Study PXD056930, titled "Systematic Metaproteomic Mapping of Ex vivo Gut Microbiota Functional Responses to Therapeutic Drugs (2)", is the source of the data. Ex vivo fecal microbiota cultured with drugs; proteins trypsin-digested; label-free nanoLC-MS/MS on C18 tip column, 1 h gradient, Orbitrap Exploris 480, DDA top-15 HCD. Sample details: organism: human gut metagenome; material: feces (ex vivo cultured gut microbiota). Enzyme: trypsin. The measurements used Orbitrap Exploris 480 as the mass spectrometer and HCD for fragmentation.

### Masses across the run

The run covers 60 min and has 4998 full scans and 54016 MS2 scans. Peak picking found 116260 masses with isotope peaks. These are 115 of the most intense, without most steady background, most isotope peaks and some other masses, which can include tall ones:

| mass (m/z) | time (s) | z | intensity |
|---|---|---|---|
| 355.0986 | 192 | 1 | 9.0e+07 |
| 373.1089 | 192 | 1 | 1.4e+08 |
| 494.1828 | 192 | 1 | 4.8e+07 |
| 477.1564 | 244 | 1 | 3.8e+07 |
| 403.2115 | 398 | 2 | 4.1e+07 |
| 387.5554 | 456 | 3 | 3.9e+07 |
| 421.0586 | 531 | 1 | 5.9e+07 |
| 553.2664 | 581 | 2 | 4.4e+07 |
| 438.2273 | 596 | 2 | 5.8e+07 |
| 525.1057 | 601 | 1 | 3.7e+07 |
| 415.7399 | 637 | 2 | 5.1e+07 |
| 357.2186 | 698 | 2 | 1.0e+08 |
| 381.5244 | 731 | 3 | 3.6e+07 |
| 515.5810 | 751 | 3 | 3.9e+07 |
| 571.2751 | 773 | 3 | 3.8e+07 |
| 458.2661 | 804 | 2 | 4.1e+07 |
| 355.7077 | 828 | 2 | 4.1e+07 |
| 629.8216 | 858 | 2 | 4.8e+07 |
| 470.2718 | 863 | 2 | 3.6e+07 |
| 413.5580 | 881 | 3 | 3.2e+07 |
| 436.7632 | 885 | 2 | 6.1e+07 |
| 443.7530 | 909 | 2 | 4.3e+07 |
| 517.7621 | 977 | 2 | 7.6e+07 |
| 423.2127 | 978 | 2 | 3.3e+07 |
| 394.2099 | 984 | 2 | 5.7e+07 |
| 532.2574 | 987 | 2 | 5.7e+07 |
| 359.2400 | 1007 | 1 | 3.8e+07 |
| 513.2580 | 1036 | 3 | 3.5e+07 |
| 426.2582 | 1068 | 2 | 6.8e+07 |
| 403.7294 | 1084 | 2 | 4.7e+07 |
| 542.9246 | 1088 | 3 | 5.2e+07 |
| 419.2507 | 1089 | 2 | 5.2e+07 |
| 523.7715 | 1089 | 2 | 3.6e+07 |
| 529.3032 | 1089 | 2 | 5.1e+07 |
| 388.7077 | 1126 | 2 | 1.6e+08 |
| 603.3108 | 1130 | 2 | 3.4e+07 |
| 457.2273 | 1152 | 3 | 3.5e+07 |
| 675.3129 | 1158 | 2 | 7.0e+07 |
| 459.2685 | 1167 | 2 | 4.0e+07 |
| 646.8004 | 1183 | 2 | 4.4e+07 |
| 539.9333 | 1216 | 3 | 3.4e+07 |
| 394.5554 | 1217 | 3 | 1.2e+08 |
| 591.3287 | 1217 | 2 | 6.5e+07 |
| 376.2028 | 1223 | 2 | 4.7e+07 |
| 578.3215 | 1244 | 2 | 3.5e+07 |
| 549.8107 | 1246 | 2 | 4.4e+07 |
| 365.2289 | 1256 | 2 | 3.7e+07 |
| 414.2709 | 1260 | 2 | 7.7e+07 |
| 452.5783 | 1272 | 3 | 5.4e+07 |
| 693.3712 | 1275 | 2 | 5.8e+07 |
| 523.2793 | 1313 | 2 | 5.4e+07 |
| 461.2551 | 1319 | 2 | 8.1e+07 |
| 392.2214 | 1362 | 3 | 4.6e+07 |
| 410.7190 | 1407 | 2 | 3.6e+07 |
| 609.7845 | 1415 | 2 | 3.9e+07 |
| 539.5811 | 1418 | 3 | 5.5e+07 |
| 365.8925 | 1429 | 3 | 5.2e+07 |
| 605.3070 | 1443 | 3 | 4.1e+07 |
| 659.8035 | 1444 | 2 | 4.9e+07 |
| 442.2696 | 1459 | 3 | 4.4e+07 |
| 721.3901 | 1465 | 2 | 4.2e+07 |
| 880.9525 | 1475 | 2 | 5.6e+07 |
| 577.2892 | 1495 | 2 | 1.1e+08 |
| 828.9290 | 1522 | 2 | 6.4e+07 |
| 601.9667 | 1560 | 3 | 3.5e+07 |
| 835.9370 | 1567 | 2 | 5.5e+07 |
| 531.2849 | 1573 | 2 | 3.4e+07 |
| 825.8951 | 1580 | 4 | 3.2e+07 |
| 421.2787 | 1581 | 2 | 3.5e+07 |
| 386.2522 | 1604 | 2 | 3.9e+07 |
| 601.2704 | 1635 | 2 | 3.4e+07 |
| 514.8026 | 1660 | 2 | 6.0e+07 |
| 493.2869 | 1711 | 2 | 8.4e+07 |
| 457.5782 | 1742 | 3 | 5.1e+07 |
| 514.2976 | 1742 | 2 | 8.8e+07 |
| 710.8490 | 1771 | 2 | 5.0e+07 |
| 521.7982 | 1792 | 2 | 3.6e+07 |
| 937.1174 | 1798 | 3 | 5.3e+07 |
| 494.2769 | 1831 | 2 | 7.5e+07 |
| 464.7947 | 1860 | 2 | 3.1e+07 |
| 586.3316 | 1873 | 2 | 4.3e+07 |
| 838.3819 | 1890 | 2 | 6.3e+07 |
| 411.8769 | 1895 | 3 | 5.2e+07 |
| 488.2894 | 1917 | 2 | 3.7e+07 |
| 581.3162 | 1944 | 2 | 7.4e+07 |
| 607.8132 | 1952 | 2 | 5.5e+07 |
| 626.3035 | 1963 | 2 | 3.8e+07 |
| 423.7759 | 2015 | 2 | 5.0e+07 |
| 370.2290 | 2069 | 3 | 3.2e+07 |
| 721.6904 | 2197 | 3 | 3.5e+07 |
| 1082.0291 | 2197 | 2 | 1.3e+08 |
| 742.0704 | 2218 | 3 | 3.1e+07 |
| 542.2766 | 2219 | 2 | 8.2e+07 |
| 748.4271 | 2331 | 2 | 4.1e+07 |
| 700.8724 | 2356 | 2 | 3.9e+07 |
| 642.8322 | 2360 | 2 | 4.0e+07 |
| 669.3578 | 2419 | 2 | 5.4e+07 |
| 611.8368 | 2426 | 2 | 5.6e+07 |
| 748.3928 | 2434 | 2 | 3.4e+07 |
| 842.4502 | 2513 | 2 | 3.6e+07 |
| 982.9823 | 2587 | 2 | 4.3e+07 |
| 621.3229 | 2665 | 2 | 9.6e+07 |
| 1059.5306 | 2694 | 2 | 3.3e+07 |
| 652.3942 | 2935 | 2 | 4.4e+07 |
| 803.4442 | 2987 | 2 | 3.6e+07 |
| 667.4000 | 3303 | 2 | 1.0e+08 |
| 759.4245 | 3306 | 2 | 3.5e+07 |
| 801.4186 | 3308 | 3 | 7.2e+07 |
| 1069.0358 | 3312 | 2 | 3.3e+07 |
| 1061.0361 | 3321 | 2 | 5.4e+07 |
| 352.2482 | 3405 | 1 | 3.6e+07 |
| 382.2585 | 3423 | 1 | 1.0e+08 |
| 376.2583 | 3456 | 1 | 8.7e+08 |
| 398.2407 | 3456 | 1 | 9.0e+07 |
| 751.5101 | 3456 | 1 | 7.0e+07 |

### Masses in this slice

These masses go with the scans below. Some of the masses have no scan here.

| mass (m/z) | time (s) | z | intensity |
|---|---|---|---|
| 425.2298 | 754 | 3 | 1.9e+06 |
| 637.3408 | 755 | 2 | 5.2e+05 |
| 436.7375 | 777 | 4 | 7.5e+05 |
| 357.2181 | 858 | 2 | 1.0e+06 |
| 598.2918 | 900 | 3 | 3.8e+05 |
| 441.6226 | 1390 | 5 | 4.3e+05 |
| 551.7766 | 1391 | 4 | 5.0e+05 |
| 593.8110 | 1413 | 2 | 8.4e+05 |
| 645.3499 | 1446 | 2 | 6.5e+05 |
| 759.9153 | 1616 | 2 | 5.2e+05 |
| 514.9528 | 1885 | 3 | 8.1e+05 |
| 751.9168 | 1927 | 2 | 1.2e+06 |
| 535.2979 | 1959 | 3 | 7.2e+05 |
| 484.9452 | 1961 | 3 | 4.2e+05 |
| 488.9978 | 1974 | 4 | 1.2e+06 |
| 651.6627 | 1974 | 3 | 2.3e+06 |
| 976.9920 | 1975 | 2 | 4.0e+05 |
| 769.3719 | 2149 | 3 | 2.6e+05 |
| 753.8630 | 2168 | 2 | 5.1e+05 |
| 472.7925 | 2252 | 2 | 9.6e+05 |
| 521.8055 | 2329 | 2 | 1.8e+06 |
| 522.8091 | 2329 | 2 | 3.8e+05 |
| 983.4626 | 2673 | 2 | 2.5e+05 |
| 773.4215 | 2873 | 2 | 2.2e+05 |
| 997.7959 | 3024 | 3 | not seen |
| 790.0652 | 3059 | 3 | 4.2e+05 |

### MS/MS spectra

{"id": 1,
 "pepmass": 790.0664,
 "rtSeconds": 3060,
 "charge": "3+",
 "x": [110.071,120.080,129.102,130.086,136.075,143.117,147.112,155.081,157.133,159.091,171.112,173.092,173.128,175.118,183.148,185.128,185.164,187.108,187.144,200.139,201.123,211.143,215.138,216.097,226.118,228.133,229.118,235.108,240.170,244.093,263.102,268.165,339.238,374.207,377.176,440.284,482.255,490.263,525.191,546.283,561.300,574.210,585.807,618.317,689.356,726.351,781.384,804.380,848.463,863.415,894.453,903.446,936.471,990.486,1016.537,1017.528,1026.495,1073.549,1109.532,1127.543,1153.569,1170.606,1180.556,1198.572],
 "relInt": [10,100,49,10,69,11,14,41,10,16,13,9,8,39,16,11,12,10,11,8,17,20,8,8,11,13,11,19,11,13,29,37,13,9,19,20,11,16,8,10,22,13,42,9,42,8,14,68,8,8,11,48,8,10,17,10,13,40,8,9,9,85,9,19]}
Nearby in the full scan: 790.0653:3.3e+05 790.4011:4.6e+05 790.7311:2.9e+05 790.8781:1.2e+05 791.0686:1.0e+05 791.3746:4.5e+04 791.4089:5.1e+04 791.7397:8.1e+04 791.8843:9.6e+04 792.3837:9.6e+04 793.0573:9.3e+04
Ranked matches:
- FDFDKPLYTAPGLVDQALSDR (almost certain)
Peaks accounted for:
- 120.080: Imm-F
- 136.075: Imm-Y
- 143.117: int. GL-CO
- 155.081: int. PG
- 157.133: int. AL-CO
- 171.112: int. GL
- 173.092: int. TA
- 173.128: int. LS-CO
- 175.118: y1
- 183.148: int. PL-CO
- 185.128: int. AL
- 201.123: int. LS
- 211.143: int. PL
- 216.097: int. DQ-CO
- 226.118: int. APG
- 235.108: a2
- 244.093: int. DQ
- 263.102: b2
- 268.165: int. PGL
- 339.238: int. KPL
- 374.207: int. PLY
- 377.176: y3
- 482.255: int. PGLVD
- 490.263: y4
- 525.191: b4
- 561.300: y5
- 585.807: y11^2+
- 689.356: y6
- 804.380: y7
- 863.415: b7
- 903.446: y8
- 1016.537: y9
- 1026.495: b8
- 1073.549: y10
- 1109.532: b9-H2O
- 1127.543: b9
- 1153.569: y11-NH3
- 1170.606: y11
- 1180.556: b10-H2O
- 1198.572: b10

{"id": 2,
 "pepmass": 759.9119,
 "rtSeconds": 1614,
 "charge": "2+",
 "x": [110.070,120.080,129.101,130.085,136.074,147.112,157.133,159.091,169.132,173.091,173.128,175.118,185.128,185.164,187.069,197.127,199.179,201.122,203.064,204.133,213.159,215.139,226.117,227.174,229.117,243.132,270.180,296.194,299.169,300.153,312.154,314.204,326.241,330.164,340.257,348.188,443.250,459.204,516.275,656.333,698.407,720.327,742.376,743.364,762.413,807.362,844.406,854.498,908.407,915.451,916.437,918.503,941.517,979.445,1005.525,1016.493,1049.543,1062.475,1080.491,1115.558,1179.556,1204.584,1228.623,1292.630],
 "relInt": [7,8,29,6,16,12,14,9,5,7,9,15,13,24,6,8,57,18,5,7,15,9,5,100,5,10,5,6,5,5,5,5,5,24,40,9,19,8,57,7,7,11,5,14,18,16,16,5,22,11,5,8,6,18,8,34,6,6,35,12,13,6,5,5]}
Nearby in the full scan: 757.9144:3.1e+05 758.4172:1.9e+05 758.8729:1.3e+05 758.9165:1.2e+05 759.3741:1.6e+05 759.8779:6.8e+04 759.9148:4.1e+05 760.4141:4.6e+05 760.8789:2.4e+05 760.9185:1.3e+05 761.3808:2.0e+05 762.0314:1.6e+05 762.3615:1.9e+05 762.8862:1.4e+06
Ranked matches:
- LILVTATSGM(ox)PAGSGK (almost certain)
Peaks accounted for:
- 129.101: y1-H2O
- 130.085: y1-NH3
- 147.112: y1
- 173.091: int. TA
- 173.128: int. VT-CO
- 185.164: int. LV-CO
- 199.179: a2
- 201.122: int. VT
- 204.133: y2
- 213.159: int. LV
- 226.117: int. PAG
- 227.174: b2
- 296.194: int. LVT-H2O
- 314.204: int. LVT
- 326.241: int. ILV
- 340.257: b3
- 348.188: y4
- 516.275: y6
- 656.333: y8-CH4SO
- 720.327: y8
- 743.364: y9-CH4SO
- 807.362: y9
- 844.406: y10-CH4SO
- 908.407: y10
- 915.451: y11-CH4SO
- 979.445: y11
- 1016.493: y12-CH4SO
- 1062.475: y12-H2O
- 1080.491: y12
- 1115.558: y13-CH4SO
- 1179.556: y13

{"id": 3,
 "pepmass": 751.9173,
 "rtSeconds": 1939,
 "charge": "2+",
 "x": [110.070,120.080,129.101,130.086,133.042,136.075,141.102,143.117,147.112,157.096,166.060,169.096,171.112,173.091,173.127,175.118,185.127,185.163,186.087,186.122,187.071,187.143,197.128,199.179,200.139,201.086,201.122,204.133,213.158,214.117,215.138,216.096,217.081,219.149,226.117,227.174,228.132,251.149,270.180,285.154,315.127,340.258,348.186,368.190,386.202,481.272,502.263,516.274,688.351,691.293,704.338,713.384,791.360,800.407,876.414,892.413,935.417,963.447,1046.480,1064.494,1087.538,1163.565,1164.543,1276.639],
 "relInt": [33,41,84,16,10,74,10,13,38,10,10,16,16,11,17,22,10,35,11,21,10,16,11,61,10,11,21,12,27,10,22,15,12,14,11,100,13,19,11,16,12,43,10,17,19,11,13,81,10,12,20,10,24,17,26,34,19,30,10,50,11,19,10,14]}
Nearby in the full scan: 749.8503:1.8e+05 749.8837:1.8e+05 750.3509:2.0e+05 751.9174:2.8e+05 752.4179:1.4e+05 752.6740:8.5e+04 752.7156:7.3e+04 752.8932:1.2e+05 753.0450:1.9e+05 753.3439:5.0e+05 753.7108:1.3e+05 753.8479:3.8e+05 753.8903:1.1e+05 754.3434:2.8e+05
Relative to scan 2, this peptide measures about 15.99 Da lighter. Shared peaks include that scan's b2, b3, y1, y2, y4 and y6. Shifted by that mass: scan 2's y8 to 704.338, y9 to 791.360, y10 to 892.413, y11 to 963.447, y12 to 1064.494.
Ranked matches:
- LILVTATSGMPAGSGK (almost certain)
Peaks accounted for:
- 129.101: y1-H2O
- 130.086: y1-NH3
- 147.112: y1
- 186.122: y2-H2O
- 199.179: a2
- 204.133: y2
- 216.096: int. AGS
- 226.117: int. PAG
- 227.174: b2
- 340.258: b3
- 348.186: y4
- 516.274: y6
- 704.338: y8
- 791.360: y9
- 892.413: y10
- 963.447: y11
- 1046.480: y12-H2O
- 1064.494: y12
- 1163.565: y13
- 1276.639: y14

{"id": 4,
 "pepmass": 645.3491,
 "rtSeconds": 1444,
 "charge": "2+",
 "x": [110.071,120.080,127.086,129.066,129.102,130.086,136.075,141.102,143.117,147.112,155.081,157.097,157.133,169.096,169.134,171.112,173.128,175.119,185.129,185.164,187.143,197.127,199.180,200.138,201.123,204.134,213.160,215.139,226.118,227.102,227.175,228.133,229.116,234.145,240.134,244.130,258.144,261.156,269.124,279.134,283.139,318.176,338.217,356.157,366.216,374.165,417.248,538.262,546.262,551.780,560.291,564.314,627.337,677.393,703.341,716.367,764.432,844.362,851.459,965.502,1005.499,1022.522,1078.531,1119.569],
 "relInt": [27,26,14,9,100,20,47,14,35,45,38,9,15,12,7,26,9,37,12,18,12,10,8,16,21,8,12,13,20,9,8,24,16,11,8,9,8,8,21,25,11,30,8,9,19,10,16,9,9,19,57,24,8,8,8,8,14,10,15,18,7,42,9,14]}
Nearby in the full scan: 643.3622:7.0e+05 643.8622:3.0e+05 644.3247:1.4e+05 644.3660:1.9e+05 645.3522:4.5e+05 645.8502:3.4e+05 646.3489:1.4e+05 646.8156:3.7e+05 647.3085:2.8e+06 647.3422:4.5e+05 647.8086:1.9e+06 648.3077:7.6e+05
Ranked matches:
- VAPGNSSIFVGNK (almost certain)
Peaks accounted for:
- 120.080: Imm-F
- 129.102: y1-H2O
- 130.086: y1-NH3
- 143.117: a2
- 147.112: y1
- 171.112: b2
- 226.118: int. APG
- 244.130: y2-NH3
- 261.156: y2
- 269.124: int. PGN
- 318.176: y3
- 356.157: int. PGNS
- 417.248: y4
- 551.780: y11-NH3^2+
- 560.291: y11^2+
- 564.314: y5
- 677.393: y6
- 764.432: y7
- 851.459: y8
- 965.502: y9
- 1005.499: y10-NH3
- 1022.522: y10
- 1119.569: y11

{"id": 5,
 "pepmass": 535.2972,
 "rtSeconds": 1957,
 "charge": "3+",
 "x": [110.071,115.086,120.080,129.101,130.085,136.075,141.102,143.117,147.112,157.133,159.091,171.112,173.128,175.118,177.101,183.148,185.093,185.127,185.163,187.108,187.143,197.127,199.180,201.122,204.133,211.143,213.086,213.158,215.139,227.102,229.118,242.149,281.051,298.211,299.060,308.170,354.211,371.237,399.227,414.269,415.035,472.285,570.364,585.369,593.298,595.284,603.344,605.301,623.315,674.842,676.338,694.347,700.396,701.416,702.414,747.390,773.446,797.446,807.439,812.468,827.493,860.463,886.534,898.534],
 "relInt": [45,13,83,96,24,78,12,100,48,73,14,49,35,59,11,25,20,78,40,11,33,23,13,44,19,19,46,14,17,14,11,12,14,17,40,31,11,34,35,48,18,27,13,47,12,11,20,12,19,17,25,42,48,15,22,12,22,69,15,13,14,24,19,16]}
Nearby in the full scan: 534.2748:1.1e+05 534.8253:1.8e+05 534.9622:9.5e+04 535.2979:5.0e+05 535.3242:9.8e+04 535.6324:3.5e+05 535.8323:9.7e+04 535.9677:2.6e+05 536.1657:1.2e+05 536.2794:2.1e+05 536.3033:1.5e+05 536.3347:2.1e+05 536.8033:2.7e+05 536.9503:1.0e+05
Ranked matches:
- VAHVDTALPDLTPVR (almost certain)
Peaks accounted for:
- 110.071: Imm-H
- 143.117: a2
- 171.112: b2
- 175.118: y1
- 308.170: b3
- 354.211: y3-NH3
- 371.237: y3
- 399.227: y7^2+
- 472.285: y4
- 585.369: y5
- 605.301: b6-H2O
- 623.315: b6
- 676.338: b7-H2O
- 694.347: b7
- 700.396: y6
- 797.446: y7
- 807.439: b8

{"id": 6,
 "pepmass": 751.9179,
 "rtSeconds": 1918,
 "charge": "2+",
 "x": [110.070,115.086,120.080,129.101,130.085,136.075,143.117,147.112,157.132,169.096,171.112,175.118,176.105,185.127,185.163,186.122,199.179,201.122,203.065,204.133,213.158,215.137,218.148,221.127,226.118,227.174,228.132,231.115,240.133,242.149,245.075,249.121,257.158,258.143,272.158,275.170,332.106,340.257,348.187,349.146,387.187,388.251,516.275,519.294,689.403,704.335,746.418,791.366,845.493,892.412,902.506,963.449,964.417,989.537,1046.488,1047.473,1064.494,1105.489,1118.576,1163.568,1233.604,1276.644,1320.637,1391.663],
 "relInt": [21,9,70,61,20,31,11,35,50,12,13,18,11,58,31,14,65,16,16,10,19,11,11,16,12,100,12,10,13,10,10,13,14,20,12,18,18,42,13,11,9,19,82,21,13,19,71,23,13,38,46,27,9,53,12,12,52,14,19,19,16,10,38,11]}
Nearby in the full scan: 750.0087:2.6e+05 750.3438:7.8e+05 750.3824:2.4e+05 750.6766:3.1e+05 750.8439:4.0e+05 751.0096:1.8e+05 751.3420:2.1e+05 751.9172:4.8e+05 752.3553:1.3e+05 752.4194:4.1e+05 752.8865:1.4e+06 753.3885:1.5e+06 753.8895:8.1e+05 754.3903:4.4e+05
The same precursor as scan 3 and at about the same time. The peaks in common include scan 3's y6, y8, y9, y10, y11, y12, y13 and y14.
Ranked matches:
- LILVTATSGMPAGSGK (almost certain)
Peaks accounted for:
- 129.101: y1-H2O
- 130.085: y1-NH3
- 147.112: y1
- 186.122: y2-H2O
- 199.179: a2
- 204.133: y2
- 226.118: int. PAG
- 227.174: b2
- 272.158: int. VTA
- 340.257: b3
- 348.187: y4
- 516.275: y6
- 704.335: y8
- 791.366: y9
- 892.412: y10
- 963.449: y11
- 1046.488: y12-H2O
- 1047.473: y12-NH3
- 1064.494: y12
- 1163.568: y13
- 1276.644: y14

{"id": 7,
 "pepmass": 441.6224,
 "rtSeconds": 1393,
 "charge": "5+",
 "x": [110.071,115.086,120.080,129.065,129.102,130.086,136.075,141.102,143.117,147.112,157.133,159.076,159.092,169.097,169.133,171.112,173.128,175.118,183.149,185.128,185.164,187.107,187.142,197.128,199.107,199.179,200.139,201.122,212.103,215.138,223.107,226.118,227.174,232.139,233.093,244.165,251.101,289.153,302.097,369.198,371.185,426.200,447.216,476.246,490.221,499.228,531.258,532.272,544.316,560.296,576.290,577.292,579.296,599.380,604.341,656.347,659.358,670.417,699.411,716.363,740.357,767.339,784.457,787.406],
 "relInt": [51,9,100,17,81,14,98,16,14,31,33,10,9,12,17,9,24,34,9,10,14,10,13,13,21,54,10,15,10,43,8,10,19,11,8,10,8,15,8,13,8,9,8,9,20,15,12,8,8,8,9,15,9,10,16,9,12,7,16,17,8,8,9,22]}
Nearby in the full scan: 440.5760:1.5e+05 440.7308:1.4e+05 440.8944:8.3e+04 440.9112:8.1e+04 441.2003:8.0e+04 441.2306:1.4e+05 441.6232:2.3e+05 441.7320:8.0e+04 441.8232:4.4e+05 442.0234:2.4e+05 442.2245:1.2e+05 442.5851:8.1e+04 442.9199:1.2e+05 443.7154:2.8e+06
Ranked matches:
- LLTGIHNEDTIEQYHAHGR (highly likely)
Peaks accounted for:
- 110.071: Imm-H
- 136.075: Imm-Y
- 175.118: y1
- 199.179: a2
- 227.174: b2
- 232.139: y2
- 289.153: y5^2+
- 369.198: y3
- 426.200: y7-NH3^2+
- 490.221: y8-H2O^2+
- 499.228: y8^2+
- 577.292: y5
- 740.357: y6

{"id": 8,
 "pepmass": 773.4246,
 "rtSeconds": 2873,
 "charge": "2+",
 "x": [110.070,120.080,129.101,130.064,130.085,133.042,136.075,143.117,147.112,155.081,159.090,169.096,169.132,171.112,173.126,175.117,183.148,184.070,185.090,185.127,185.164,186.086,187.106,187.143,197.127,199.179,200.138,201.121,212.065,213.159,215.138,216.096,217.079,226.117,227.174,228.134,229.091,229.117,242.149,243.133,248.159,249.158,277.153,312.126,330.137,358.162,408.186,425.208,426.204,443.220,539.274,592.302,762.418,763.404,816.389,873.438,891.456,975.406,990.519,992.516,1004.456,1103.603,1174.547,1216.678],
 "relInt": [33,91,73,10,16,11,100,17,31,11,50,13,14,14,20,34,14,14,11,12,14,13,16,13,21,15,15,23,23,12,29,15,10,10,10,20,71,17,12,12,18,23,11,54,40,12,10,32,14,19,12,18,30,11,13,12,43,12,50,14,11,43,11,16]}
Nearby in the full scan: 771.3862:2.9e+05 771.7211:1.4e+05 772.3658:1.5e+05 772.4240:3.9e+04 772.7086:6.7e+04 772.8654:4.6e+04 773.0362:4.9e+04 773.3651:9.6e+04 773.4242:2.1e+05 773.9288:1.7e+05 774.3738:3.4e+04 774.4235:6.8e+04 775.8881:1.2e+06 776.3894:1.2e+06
Ranked matches:
- NNTLLVEGINMVTK (highly likely)
Peaks accounted for:
- 129.101: y1-H2O
- 130.085: y1-NH3
- 147.112: y1
- 212.065: b2-NH3
- 229.091: b2
- 248.159: y2
- 312.126: b3-H2O
- 330.137: b3
- 425.208: b4-H2O
- 443.220: b4
- 539.274: b5-NH3
- 592.302: y5
- 762.418: y7
- 873.438: y8-H2O
- 891.456: y8
- 990.519: y9
- 1103.603: y10
- 1216.678: y11

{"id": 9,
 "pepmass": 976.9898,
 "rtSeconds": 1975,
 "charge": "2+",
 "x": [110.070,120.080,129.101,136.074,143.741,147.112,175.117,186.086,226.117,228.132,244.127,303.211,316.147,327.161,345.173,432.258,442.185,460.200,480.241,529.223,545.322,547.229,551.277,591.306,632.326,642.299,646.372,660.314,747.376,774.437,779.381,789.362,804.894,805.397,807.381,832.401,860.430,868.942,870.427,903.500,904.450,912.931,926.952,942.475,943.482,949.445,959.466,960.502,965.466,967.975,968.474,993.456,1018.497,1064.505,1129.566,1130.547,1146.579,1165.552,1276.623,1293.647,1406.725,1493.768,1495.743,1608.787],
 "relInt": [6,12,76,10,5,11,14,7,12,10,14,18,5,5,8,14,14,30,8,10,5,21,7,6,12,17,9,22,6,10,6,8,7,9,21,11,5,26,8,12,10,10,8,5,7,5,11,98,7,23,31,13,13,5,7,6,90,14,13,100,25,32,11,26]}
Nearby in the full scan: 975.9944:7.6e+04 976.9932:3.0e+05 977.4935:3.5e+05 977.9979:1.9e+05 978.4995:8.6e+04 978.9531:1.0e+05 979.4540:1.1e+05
Ranked matches:
- TDKDSLFWGEQTIERK (almost certain)
Peaks accounted for:
- 120.080: Imm-F
- 129.101: y1-H2O
- 147.112: y1
- 244.127: int. DK
- 303.211: y2
- 316.147: int. DSL
- 327.161: b3-H2O
- 345.173: b3
- 432.258: y3
- 442.185: b4-H2O
- 460.200: b4
- 529.223: b5-H2O
- 547.229: b5
- 642.299: b6-H2O
- 660.314: b6
- 747.376: y12^2+
- 774.437: y6
- 779.381: a7
- 789.362: b7-H2O
- 804.894: y13^2+
- 805.397: y13^2+ iso1
- 807.381: b7
- 860.430: y14-NH3^2+
- 868.942: y14^2+
- 943.482: y8-NH3
- 960.502: y8
- 965.466: a8
- 967.975: precursor-H2O^2+
- 968.474: precursor-NH3^2+
- 993.456: b8
- 1129.566: y9-NH3
- 1146.579: y9
- 1276.623: y10-NH3
- 1293.647: y10
- 1406.725: y11
- 1493.768: y12
- 1608.787: y13

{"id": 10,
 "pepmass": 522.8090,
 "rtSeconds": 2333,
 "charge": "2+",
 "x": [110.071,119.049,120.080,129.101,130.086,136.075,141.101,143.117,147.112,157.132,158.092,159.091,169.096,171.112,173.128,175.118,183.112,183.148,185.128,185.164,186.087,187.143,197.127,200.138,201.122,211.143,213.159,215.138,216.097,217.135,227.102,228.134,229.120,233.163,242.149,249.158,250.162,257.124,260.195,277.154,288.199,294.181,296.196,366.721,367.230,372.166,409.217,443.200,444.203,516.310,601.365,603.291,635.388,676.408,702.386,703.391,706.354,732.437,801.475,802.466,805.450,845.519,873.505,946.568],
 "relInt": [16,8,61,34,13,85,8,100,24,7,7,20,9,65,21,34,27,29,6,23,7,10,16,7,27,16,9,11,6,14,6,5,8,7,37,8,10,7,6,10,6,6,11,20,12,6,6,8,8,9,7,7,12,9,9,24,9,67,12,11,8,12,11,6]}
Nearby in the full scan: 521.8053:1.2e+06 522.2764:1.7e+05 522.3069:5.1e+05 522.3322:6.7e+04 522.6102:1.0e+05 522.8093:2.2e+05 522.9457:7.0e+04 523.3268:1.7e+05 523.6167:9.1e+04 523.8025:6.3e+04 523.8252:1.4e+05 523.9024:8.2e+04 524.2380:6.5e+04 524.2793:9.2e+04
Ranked matches:
- GLAVWANAIK isolated at M+2 (almost certain)
Peaks accounted for:
- 129.101: y1-H2O
- 130.086: y1-NH3
- 143.117: a2
- 147.112: y1
- 159.091: Imm-W
- 171.112: b2
- 242.149: b3
- 257.124: int. ANA
- 260.195: y2
- 372.166: int. WAN
- 443.200: int. WANA
- 516.310: y5
- 702.386: y6
- 703.391: y6 iso1

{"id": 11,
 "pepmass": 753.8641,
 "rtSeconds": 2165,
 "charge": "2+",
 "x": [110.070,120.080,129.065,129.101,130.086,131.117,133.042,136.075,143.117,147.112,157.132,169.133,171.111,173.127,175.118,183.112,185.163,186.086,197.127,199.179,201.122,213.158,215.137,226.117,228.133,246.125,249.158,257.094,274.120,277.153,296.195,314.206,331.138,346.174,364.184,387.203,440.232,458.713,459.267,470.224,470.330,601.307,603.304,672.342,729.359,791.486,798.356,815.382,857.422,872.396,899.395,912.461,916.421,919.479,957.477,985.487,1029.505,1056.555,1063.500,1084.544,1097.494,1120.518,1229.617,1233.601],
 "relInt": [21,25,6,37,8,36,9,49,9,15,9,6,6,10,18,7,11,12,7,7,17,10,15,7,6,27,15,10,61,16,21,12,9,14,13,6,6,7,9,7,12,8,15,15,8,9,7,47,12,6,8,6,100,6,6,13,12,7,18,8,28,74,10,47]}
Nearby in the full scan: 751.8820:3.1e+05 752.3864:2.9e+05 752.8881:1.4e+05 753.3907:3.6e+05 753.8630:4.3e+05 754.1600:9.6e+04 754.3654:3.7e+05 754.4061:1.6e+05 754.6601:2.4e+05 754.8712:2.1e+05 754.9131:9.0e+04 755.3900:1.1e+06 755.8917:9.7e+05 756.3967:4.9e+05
Ranked matches:
- LC(cam)IGFTPDEEVAR (almost certain)
Peaks accounted for:
- 120.080: Imm-F
- 133.042: Imm-C(cam)
- 143.117: int. IG-CO
- 171.111: int. IG
- 175.118: y1
- 246.125: a2
- 274.120: b2
- 331.138: int. C(cam)IG
- 346.174: int. FTP
- 387.203: b3
- 603.304: y5
- 798.356: y7-NH3
- 815.382: y7
- 899.395: y8-NH3
- 916.421: y8
- 1063.500: y9
- 1120.518: y10
- 1233.601: y11
Likely co-fragmented peptide: YLSLLPYTDRHQ, 2+, precursor 753.39. Ions: b2 277.153, b3 364.184, y3 440.232, y8 1029.505, y10 1229.617

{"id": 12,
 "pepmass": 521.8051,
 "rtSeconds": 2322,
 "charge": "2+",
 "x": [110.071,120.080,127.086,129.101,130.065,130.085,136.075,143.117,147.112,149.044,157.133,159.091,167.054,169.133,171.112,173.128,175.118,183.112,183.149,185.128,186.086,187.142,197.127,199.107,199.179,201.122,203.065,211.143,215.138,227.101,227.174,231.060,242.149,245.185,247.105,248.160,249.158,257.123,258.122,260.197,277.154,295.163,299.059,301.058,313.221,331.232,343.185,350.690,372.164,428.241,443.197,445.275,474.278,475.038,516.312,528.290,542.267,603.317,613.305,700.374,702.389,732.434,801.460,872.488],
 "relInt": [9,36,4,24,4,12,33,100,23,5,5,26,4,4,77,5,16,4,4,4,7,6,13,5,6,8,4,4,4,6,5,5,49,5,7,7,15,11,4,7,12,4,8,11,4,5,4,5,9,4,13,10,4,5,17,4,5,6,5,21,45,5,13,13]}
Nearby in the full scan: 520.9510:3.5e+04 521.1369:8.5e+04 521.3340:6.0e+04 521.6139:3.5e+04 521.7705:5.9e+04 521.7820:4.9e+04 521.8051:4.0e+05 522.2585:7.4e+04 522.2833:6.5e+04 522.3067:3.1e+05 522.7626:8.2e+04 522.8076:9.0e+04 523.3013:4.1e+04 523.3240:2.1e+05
Ranked matches:
- GLAVWANAIK (almost certain)
Peaks accounted for:
- 129.101: y1-H2O
- 130.085: y1-NH3
- 143.117: a2
- 147.112: y1
- 157.133: int. LA-CO
- 159.091: Imm-W
- 171.112: b2
- 185.128: int. LA
- 186.086: int. AN
- 242.149: b3
- 257.123: int. ANA
- 258.122: int. WA
- 260.197: y2
- 313.221: y3-H2O
- 331.232: y3
- 343.185: y6-NH3^2+
- 372.164: int. WAN
- 428.241: y8-NH3^2+
- 445.275: y4
- 516.312: y5
- 702.389: y6
- 801.460: y7
- 872.488: y8

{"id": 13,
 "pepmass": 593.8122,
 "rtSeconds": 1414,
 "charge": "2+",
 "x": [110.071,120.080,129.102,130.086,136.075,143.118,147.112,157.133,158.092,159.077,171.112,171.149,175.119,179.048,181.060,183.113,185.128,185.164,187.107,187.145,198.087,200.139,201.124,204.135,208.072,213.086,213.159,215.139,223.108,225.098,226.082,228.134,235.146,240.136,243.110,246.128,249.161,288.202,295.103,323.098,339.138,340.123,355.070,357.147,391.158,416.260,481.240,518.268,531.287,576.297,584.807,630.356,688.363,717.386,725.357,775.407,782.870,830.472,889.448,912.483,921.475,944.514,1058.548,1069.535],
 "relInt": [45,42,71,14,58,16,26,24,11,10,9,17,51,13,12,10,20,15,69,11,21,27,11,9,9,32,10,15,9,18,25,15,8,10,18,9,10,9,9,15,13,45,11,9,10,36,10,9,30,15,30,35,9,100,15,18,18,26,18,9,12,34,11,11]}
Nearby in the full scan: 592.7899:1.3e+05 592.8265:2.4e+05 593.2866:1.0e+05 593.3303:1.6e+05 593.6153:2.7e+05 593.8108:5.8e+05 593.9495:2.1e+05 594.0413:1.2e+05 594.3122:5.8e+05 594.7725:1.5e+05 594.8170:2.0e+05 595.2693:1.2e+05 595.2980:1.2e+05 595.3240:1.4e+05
Ranked matches:
- QNNLSVDQLR (almost certain)
Peaks accounted for:
- 158.092: y1-NH3
- 175.119: y1
- 225.098: b2-H2O
- 226.082: b2-NH3
- 243.110: b2
- 288.202: y2
- 339.138: b3-H2O
- 340.123: b3-NH3
- 357.147: b3
- 416.260: y3
- 531.287: y4
- 584.807: precursor-H2O^2+
- 630.356: y5
- 717.386: y6
- 830.472: y7
- 944.514: y8
- 1058.548: y9

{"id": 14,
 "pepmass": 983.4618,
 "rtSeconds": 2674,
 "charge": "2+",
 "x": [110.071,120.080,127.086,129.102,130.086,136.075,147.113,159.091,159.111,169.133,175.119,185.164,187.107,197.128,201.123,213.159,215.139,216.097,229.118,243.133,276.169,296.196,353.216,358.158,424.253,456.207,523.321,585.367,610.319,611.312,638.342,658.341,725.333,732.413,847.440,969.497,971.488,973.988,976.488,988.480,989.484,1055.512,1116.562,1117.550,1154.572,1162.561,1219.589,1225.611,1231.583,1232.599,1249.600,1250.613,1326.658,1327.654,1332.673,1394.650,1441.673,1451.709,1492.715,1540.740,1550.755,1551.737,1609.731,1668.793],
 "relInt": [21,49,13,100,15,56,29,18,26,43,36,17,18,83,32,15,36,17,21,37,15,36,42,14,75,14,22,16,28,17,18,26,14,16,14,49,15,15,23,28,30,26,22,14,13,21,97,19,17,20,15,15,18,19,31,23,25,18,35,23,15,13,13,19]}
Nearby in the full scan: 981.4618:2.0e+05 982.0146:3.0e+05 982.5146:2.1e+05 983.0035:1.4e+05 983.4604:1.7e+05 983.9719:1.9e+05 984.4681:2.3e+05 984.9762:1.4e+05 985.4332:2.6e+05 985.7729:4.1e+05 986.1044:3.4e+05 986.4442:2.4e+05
Ranked matches:
- SVTDAC(cam)IGWEDTETILR (almost certain)
Peaks accounted for:
- 159.091: Imm-W
- 159.111: a2
- 175.119: y1
- 187.107: b2
- 456.207: b5-H2O
- 658.341: y11-NH3^2+
- 732.413: y6
- 847.440: y7
- 976.488: y8
- 1162.561: y9
- 1219.589: y10
- 1332.673: y11
- 1492.715: y12

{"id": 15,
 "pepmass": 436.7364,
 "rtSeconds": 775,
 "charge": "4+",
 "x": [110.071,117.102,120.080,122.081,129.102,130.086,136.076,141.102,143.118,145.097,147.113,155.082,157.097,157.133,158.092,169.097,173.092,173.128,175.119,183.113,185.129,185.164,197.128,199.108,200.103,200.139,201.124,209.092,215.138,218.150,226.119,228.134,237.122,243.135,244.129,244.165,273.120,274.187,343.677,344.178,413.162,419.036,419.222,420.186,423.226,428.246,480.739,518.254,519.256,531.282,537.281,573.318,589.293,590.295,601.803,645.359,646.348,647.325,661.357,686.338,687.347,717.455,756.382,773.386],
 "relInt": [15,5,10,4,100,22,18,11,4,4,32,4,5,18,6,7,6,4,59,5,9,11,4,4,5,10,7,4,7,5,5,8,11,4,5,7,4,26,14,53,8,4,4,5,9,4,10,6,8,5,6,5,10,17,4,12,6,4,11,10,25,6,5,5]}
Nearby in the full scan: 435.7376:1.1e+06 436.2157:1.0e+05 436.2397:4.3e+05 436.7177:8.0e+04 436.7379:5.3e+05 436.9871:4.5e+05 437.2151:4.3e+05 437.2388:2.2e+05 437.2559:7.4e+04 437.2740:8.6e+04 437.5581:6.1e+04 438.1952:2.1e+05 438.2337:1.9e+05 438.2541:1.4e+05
Ranked matches:
- DKAKVELDASRPDTAK (highly likely)
Peaks accounted for:
- 129.102: y1-H2O
- 130.086: y1-NH3
- 147.113: y1
- 200.139: y2-H2O
- 201.124: y2-NH3
- 218.150: y2
- 226.119: b2-H2O
- 244.129: b2
- 423.226: y8^2+
- 480.739: y9^2+
- 531.282: y5
- 537.281: y10^2+
- 601.803: y11^2+

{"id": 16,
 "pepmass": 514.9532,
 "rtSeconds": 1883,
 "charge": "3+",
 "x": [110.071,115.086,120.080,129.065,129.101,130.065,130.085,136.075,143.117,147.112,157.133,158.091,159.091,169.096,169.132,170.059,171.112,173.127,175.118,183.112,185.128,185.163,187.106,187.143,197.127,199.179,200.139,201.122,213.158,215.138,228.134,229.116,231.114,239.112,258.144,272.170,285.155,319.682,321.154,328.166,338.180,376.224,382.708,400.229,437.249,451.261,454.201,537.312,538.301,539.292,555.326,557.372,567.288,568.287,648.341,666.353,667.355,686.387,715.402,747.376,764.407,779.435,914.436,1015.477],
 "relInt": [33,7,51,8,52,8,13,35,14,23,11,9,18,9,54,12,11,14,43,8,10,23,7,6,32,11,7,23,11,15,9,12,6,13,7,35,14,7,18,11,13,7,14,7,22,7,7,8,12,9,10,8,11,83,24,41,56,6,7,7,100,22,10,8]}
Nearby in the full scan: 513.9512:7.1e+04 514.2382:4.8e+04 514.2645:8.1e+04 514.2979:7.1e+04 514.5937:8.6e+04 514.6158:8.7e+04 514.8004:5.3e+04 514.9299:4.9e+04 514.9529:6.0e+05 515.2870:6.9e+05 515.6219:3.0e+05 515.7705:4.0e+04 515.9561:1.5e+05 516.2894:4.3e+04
Ranked matches:
- VLTHSQIPVMVYR (almost certain)
Peaks accounted for:
- 110.071: Imm-H
- 136.075: Imm-Y
- 158.091: y1-NH3
- 169.132: int. PV-CO
- 175.118: y1
- 185.163: a2
- 187.143: int. LT-CO
- 197.127: int. PV
- 213.158: b2
- 215.138: int. LT
- 231.114: int. VM
- 239.112: int. TH
- 321.154: y2-NH3
- 328.166: int. PVM
- 338.180: y2
- 382.708: y6^2+
- 437.249: y3
- 451.261: b4
- 454.201: int. THSQ
- 568.287: y4
- 648.341: b6-H2O
- 666.353: b6
- 667.355: y5
- 747.376: y6-NH3
- 764.407: y6
- 779.435: b7

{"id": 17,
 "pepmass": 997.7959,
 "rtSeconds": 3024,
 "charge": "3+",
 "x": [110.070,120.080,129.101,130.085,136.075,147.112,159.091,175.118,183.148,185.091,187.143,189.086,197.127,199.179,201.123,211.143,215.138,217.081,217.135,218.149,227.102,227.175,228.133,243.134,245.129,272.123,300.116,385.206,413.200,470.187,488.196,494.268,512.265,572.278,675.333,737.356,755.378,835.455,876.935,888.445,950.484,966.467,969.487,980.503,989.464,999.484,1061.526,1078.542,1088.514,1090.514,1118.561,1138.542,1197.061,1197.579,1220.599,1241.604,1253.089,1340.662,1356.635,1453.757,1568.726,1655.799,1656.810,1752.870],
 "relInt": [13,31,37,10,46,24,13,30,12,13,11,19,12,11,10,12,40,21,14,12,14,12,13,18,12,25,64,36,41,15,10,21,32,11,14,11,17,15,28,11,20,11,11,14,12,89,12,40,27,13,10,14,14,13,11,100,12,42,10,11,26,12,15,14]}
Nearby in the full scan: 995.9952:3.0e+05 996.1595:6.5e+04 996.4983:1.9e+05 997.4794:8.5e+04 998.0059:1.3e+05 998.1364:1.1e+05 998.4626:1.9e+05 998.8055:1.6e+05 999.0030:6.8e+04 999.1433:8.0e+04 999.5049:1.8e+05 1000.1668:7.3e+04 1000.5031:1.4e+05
Ranked matches:
- SENGVITDPFYLSPDHTLQDADNLMAK (highly likely)
Peaks accounted for:
- 110.070: Imm-H
- 120.080: Imm-F
- 129.101: y1-H2O
- 130.085: y1-NH3
- 136.075: Imm-Y
- 147.112: y1
- 189.086: a2
- 201.123: y2-NH3
- 217.081: b2
- 218.149: y2
- 300.116: int. SPD
- 413.200: int. LSPD
- 470.187: b5-NH3
- 966.467: y17^2+
- 1088.514: y19^2+
- 1118.561: y10
- 1253.089: y22^2+
- 1356.635: y12
- 1568.726: y14
- 1655.799: y15
- 1656.810: y15 iso1

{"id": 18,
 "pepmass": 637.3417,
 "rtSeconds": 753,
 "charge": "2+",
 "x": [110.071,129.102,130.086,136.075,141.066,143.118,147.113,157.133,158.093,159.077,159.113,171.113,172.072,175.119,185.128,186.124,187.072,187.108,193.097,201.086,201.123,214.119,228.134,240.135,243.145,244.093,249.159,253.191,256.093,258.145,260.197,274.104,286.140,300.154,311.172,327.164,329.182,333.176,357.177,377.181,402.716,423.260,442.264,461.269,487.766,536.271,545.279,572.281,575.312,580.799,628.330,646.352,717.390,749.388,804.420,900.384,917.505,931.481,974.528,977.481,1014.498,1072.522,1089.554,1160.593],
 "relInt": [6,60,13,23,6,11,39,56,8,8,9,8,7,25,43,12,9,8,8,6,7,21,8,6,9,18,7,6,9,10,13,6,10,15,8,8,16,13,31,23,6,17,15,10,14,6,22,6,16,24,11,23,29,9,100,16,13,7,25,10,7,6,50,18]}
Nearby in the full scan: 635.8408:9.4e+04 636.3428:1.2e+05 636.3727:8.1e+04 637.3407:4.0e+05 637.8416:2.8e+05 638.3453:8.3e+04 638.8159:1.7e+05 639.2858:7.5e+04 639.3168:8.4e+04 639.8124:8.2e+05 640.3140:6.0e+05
Ranked matches:
- IADGLSAANKGEK (almost certain)
Peaks accounted for:
- 129.102: y1-H2O
- 130.086: y1-NH3
- 141.066: int. SA-H2O
- 143.118: int. GL-CO
- 147.113: y1
- 157.133: a2
- 159.077: int. SA
- 171.113: int. GL
- 185.128: b2
- 186.124: int. KG
- 187.072: int. AD
- 201.123: int. LS
- 243.145: int. NK
- 244.093: int. ADG
- 258.145: y2-H2O
- 286.140: int. DGL
- 300.154: b3
- 329.182: a4
- 333.176: y3
- 357.177: b4
- 402.716: y8^2+
- 461.269: y4
- 487.766: y10^2+
- 536.271: y11-H2O^2+
- 545.279: y11^2+
- 572.281: y12-NH3^2+
- 575.312: y5
- 580.799: y12^2+
- 628.330: b7
- 646.352: y6
- 717.390: y7
- 804.420: y8
- 917.505: y9
- 974.528: y10
- 1072.522: y11-NH3
- 1089.554: y11
- 1160.593: y12

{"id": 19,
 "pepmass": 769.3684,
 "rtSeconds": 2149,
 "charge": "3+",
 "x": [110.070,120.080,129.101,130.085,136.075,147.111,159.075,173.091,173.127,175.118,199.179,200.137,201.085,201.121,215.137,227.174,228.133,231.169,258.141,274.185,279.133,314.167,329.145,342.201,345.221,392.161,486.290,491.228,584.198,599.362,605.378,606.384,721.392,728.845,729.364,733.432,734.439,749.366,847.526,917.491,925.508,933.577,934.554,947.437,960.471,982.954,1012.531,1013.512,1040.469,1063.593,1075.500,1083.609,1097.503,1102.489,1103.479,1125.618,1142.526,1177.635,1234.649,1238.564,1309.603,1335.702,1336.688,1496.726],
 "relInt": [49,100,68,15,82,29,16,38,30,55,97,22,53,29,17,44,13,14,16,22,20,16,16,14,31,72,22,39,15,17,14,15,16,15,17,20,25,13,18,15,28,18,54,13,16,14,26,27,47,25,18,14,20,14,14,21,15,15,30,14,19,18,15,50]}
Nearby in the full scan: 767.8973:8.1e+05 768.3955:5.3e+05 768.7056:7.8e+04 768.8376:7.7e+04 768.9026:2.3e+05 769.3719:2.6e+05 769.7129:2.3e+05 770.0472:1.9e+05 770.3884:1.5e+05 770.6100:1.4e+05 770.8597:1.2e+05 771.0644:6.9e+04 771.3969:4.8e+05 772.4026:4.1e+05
Ranked matches:
- LIDAMEHPEKEEYANFTIR (about even)
- LLDAMEHPEKEEYANFTIR (about even)
These differ only by I and L, which have the same mass.
Peaks accounted for (best match):
- 110.070: Imm-H
- 120.080: Imm-F
- 136.075: Imm-Y
- 175.118: y1
- 199.179: a2
- 227.174: b2
- 342.201: b3
- 721.392: y6
- 947.437: y15^2+
- 982.954: y16^2+
- 1040.469: y17^2+
- 1142.526: y9
- 1496.726: y12

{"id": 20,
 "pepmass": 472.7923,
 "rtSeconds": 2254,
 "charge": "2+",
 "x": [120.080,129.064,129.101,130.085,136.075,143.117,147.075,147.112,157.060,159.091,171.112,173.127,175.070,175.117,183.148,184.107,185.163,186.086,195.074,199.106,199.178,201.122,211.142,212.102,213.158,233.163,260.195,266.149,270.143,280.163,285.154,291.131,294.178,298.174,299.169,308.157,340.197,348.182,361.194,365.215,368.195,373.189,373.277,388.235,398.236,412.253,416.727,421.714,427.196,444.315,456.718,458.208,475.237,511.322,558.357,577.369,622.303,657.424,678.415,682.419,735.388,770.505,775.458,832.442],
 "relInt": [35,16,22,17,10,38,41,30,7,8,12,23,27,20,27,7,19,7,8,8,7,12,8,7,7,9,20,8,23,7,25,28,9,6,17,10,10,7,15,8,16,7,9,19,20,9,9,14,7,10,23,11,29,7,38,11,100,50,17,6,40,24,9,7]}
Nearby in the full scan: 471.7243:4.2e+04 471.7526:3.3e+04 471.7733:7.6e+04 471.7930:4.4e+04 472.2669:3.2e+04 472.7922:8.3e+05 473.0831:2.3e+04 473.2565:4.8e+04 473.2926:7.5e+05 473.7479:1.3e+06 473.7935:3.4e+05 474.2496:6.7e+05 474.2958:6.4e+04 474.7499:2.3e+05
Ranked matches:
- SSLVNALLK (almost certain)
Peaks accounted for:
- 129.101: y1-H2O
- 130.085: y1-NH3
- 147.075: a2
- 147.112: y1
- 157.060: b2-H2O
- 175.070: b2
- 260.195: y2
- 270.143: b3-H2O
- 285.154: int. VNA
- 299.169: int. NAL
- 373.277: y3
- 398.236: int. LVNA
- 412.253: int. NALL
- 444.315: y4
- 558.357: y5
- 657.424: y6
- 770.505: y7

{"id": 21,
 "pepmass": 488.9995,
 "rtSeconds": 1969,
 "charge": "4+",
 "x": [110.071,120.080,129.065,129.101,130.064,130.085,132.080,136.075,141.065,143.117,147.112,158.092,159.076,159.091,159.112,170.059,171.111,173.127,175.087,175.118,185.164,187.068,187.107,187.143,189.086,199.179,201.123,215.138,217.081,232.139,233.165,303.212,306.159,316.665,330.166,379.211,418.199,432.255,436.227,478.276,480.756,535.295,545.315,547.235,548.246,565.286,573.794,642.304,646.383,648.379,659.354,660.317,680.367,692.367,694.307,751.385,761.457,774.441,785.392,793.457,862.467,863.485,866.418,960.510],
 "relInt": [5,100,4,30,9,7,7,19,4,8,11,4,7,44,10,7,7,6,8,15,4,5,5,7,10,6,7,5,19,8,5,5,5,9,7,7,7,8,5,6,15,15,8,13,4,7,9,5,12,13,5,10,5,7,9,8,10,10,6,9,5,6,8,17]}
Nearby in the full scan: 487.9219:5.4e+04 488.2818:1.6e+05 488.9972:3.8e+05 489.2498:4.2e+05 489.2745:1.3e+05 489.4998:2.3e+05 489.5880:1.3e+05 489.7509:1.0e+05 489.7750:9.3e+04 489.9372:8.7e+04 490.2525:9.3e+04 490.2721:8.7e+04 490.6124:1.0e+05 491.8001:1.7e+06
The same neutral mass as scan 9, in a different charge state and at about the same time. Recurring here: that scan's b5, b6, y1, y2, y3, y6 and y8.
Ranked matches:
- TDKDSLFWGEQTIERK (almost certain)
Peaks accounted for:
- 120.080: Imm-F
- 129.101: y1-H2O
- 130.085: y1-NH3
- 147.112: y1
- 159.076: int. GE-CO
- 159.091: Imm-W
- 173.127: int. SL-CO
- 187.068: int. GE
- 187.143: int. TI-CO
- 189.086: a2
- 201.123: int. SL
- 215.138: int. TI
- 217.081: b2
- 303.212: y2
- 379.211: y6-NH3^2+
- 432.255: y3
- 480.756: y8^2+
- 547.235: b5
- 565.286: y9-NH3^2+
- 573.794: y9^2+
- 642.304: b6-H2O
- 646.383: y5
- 660.317: b6
- 774.441: y6
- 960.510: y8

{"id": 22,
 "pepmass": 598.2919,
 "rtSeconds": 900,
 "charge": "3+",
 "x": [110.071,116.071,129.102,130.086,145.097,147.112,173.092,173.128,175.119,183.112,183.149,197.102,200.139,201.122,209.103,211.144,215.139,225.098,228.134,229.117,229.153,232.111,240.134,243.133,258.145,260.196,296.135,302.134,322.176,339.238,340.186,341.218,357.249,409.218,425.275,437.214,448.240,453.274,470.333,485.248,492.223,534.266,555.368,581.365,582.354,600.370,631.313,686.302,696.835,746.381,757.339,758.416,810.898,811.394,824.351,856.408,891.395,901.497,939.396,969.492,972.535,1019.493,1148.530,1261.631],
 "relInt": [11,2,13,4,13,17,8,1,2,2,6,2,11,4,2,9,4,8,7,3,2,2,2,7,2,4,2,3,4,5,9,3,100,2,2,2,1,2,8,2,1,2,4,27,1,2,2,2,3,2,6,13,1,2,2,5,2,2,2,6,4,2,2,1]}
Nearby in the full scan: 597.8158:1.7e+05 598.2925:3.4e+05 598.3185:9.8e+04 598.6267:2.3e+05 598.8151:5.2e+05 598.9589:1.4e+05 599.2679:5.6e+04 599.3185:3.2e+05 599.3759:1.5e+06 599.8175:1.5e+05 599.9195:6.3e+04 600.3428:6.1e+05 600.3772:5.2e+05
Ranked matches:
- TAEVMIEKEDNEKEK (almost certain)
Peaks accounted for:
- 129.102: y1-H2O
- 130.086: y1-NH3
- 145.097: a2
- 147.112: y1
- 173.092: b2
- 258.145: y2-H2O
- 302.134: b3
- 631.313: y10^2+
- 686.302: b12-H2O^2+
- 696.835: y11^2+
- 746.381: y12^2+
- 810.898: y13^2+
- 811.394: y13^2+ iso1
- 891.395: y7
- 1019.493: y8
- 1148.530: y9
- 1261.631: y10

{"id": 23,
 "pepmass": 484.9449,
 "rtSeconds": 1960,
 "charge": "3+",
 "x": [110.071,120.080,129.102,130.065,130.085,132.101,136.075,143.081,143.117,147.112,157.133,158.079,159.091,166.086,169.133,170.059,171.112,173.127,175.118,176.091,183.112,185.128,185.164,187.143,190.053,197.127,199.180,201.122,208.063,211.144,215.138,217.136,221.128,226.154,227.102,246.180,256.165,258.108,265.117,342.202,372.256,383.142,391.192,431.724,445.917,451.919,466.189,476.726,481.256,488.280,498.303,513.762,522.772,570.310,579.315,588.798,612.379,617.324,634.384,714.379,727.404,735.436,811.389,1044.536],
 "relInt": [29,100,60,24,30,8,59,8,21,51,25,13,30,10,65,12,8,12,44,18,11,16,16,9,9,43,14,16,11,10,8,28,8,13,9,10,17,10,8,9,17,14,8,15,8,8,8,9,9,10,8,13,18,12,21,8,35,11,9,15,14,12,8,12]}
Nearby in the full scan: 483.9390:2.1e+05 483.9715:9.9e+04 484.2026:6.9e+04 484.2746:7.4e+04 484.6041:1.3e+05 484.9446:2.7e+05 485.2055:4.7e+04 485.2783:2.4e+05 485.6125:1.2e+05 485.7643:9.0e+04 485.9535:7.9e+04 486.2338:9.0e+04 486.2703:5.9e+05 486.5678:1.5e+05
Ranked matches:
- VPVLN(deam)GHTAAVFVK (highly likely)
Peaks accounted for:
- 110.071: Imm-H
- 120.080: Imm-F
- 129.102: y1-H2O
- 130.085: y1-NH3
- 147.112: y1
- 169.133: a2
- 197.127: b2
- 246.180: y2
- 451.919: y13^3+
- 481.256: b10^2+
- 522.772: y10^2+
- 570.310: y11-H2O^2+
- 579.315: y11^2+
- 634.384: y6
- 735.436: y7
- 1044.536: y10

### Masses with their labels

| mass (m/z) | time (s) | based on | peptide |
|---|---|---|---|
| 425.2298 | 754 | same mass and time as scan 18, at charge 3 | IADGLSAANKGEK |
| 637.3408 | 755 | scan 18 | IADGLSAANKGEK |
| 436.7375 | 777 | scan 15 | DKAKVELDASRPDTAK |
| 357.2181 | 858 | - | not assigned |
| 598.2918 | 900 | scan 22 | TAEVMIEKEDNEKEK |
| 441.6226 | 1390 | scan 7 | LLTGIHNEDTIEQYHAHGR |
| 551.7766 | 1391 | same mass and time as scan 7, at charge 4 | LLTGIHNEDTIEQYHAHGR |
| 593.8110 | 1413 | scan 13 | QNNLSVDQLR |
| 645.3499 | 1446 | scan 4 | VAPGNSSIFVGNK |
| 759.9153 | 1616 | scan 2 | LILVTATSGM(ox)PAGSGK |
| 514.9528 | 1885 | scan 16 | VLTHSQIPVMVYR |
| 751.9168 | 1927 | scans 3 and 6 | LILVTATSGMPAGSGK |
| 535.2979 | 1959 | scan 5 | VAHVDTALPDLTPVR |
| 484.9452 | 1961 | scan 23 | VPVLN(deam)GHTAAVFVK |
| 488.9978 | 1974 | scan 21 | TDKDSLFWGEQTIERK |
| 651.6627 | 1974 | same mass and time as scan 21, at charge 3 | TDKDSLFWGEQTIERK |
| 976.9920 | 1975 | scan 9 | TDKDSLFWGEQTIERK |
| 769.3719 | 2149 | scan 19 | LIDAMEHPEKEEYANFTIR (I or L uncertain) |
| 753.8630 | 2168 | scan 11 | LC(cam)IGFTPDEEVAR |
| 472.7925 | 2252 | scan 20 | SSLVNALLK |
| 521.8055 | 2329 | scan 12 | GLAVWANAIK |
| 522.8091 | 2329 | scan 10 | GLAVWANAIK isolated at M+2 |
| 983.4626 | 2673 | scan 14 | SVTDAC(cam)IGWEDTETILR |
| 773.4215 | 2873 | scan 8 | NNTLLVEGINMVTK |
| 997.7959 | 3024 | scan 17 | SENGVITDPFYLSPDHTLQDADNLMAK |
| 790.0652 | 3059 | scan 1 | FDFDKPLYTAPGLVDQALSDR |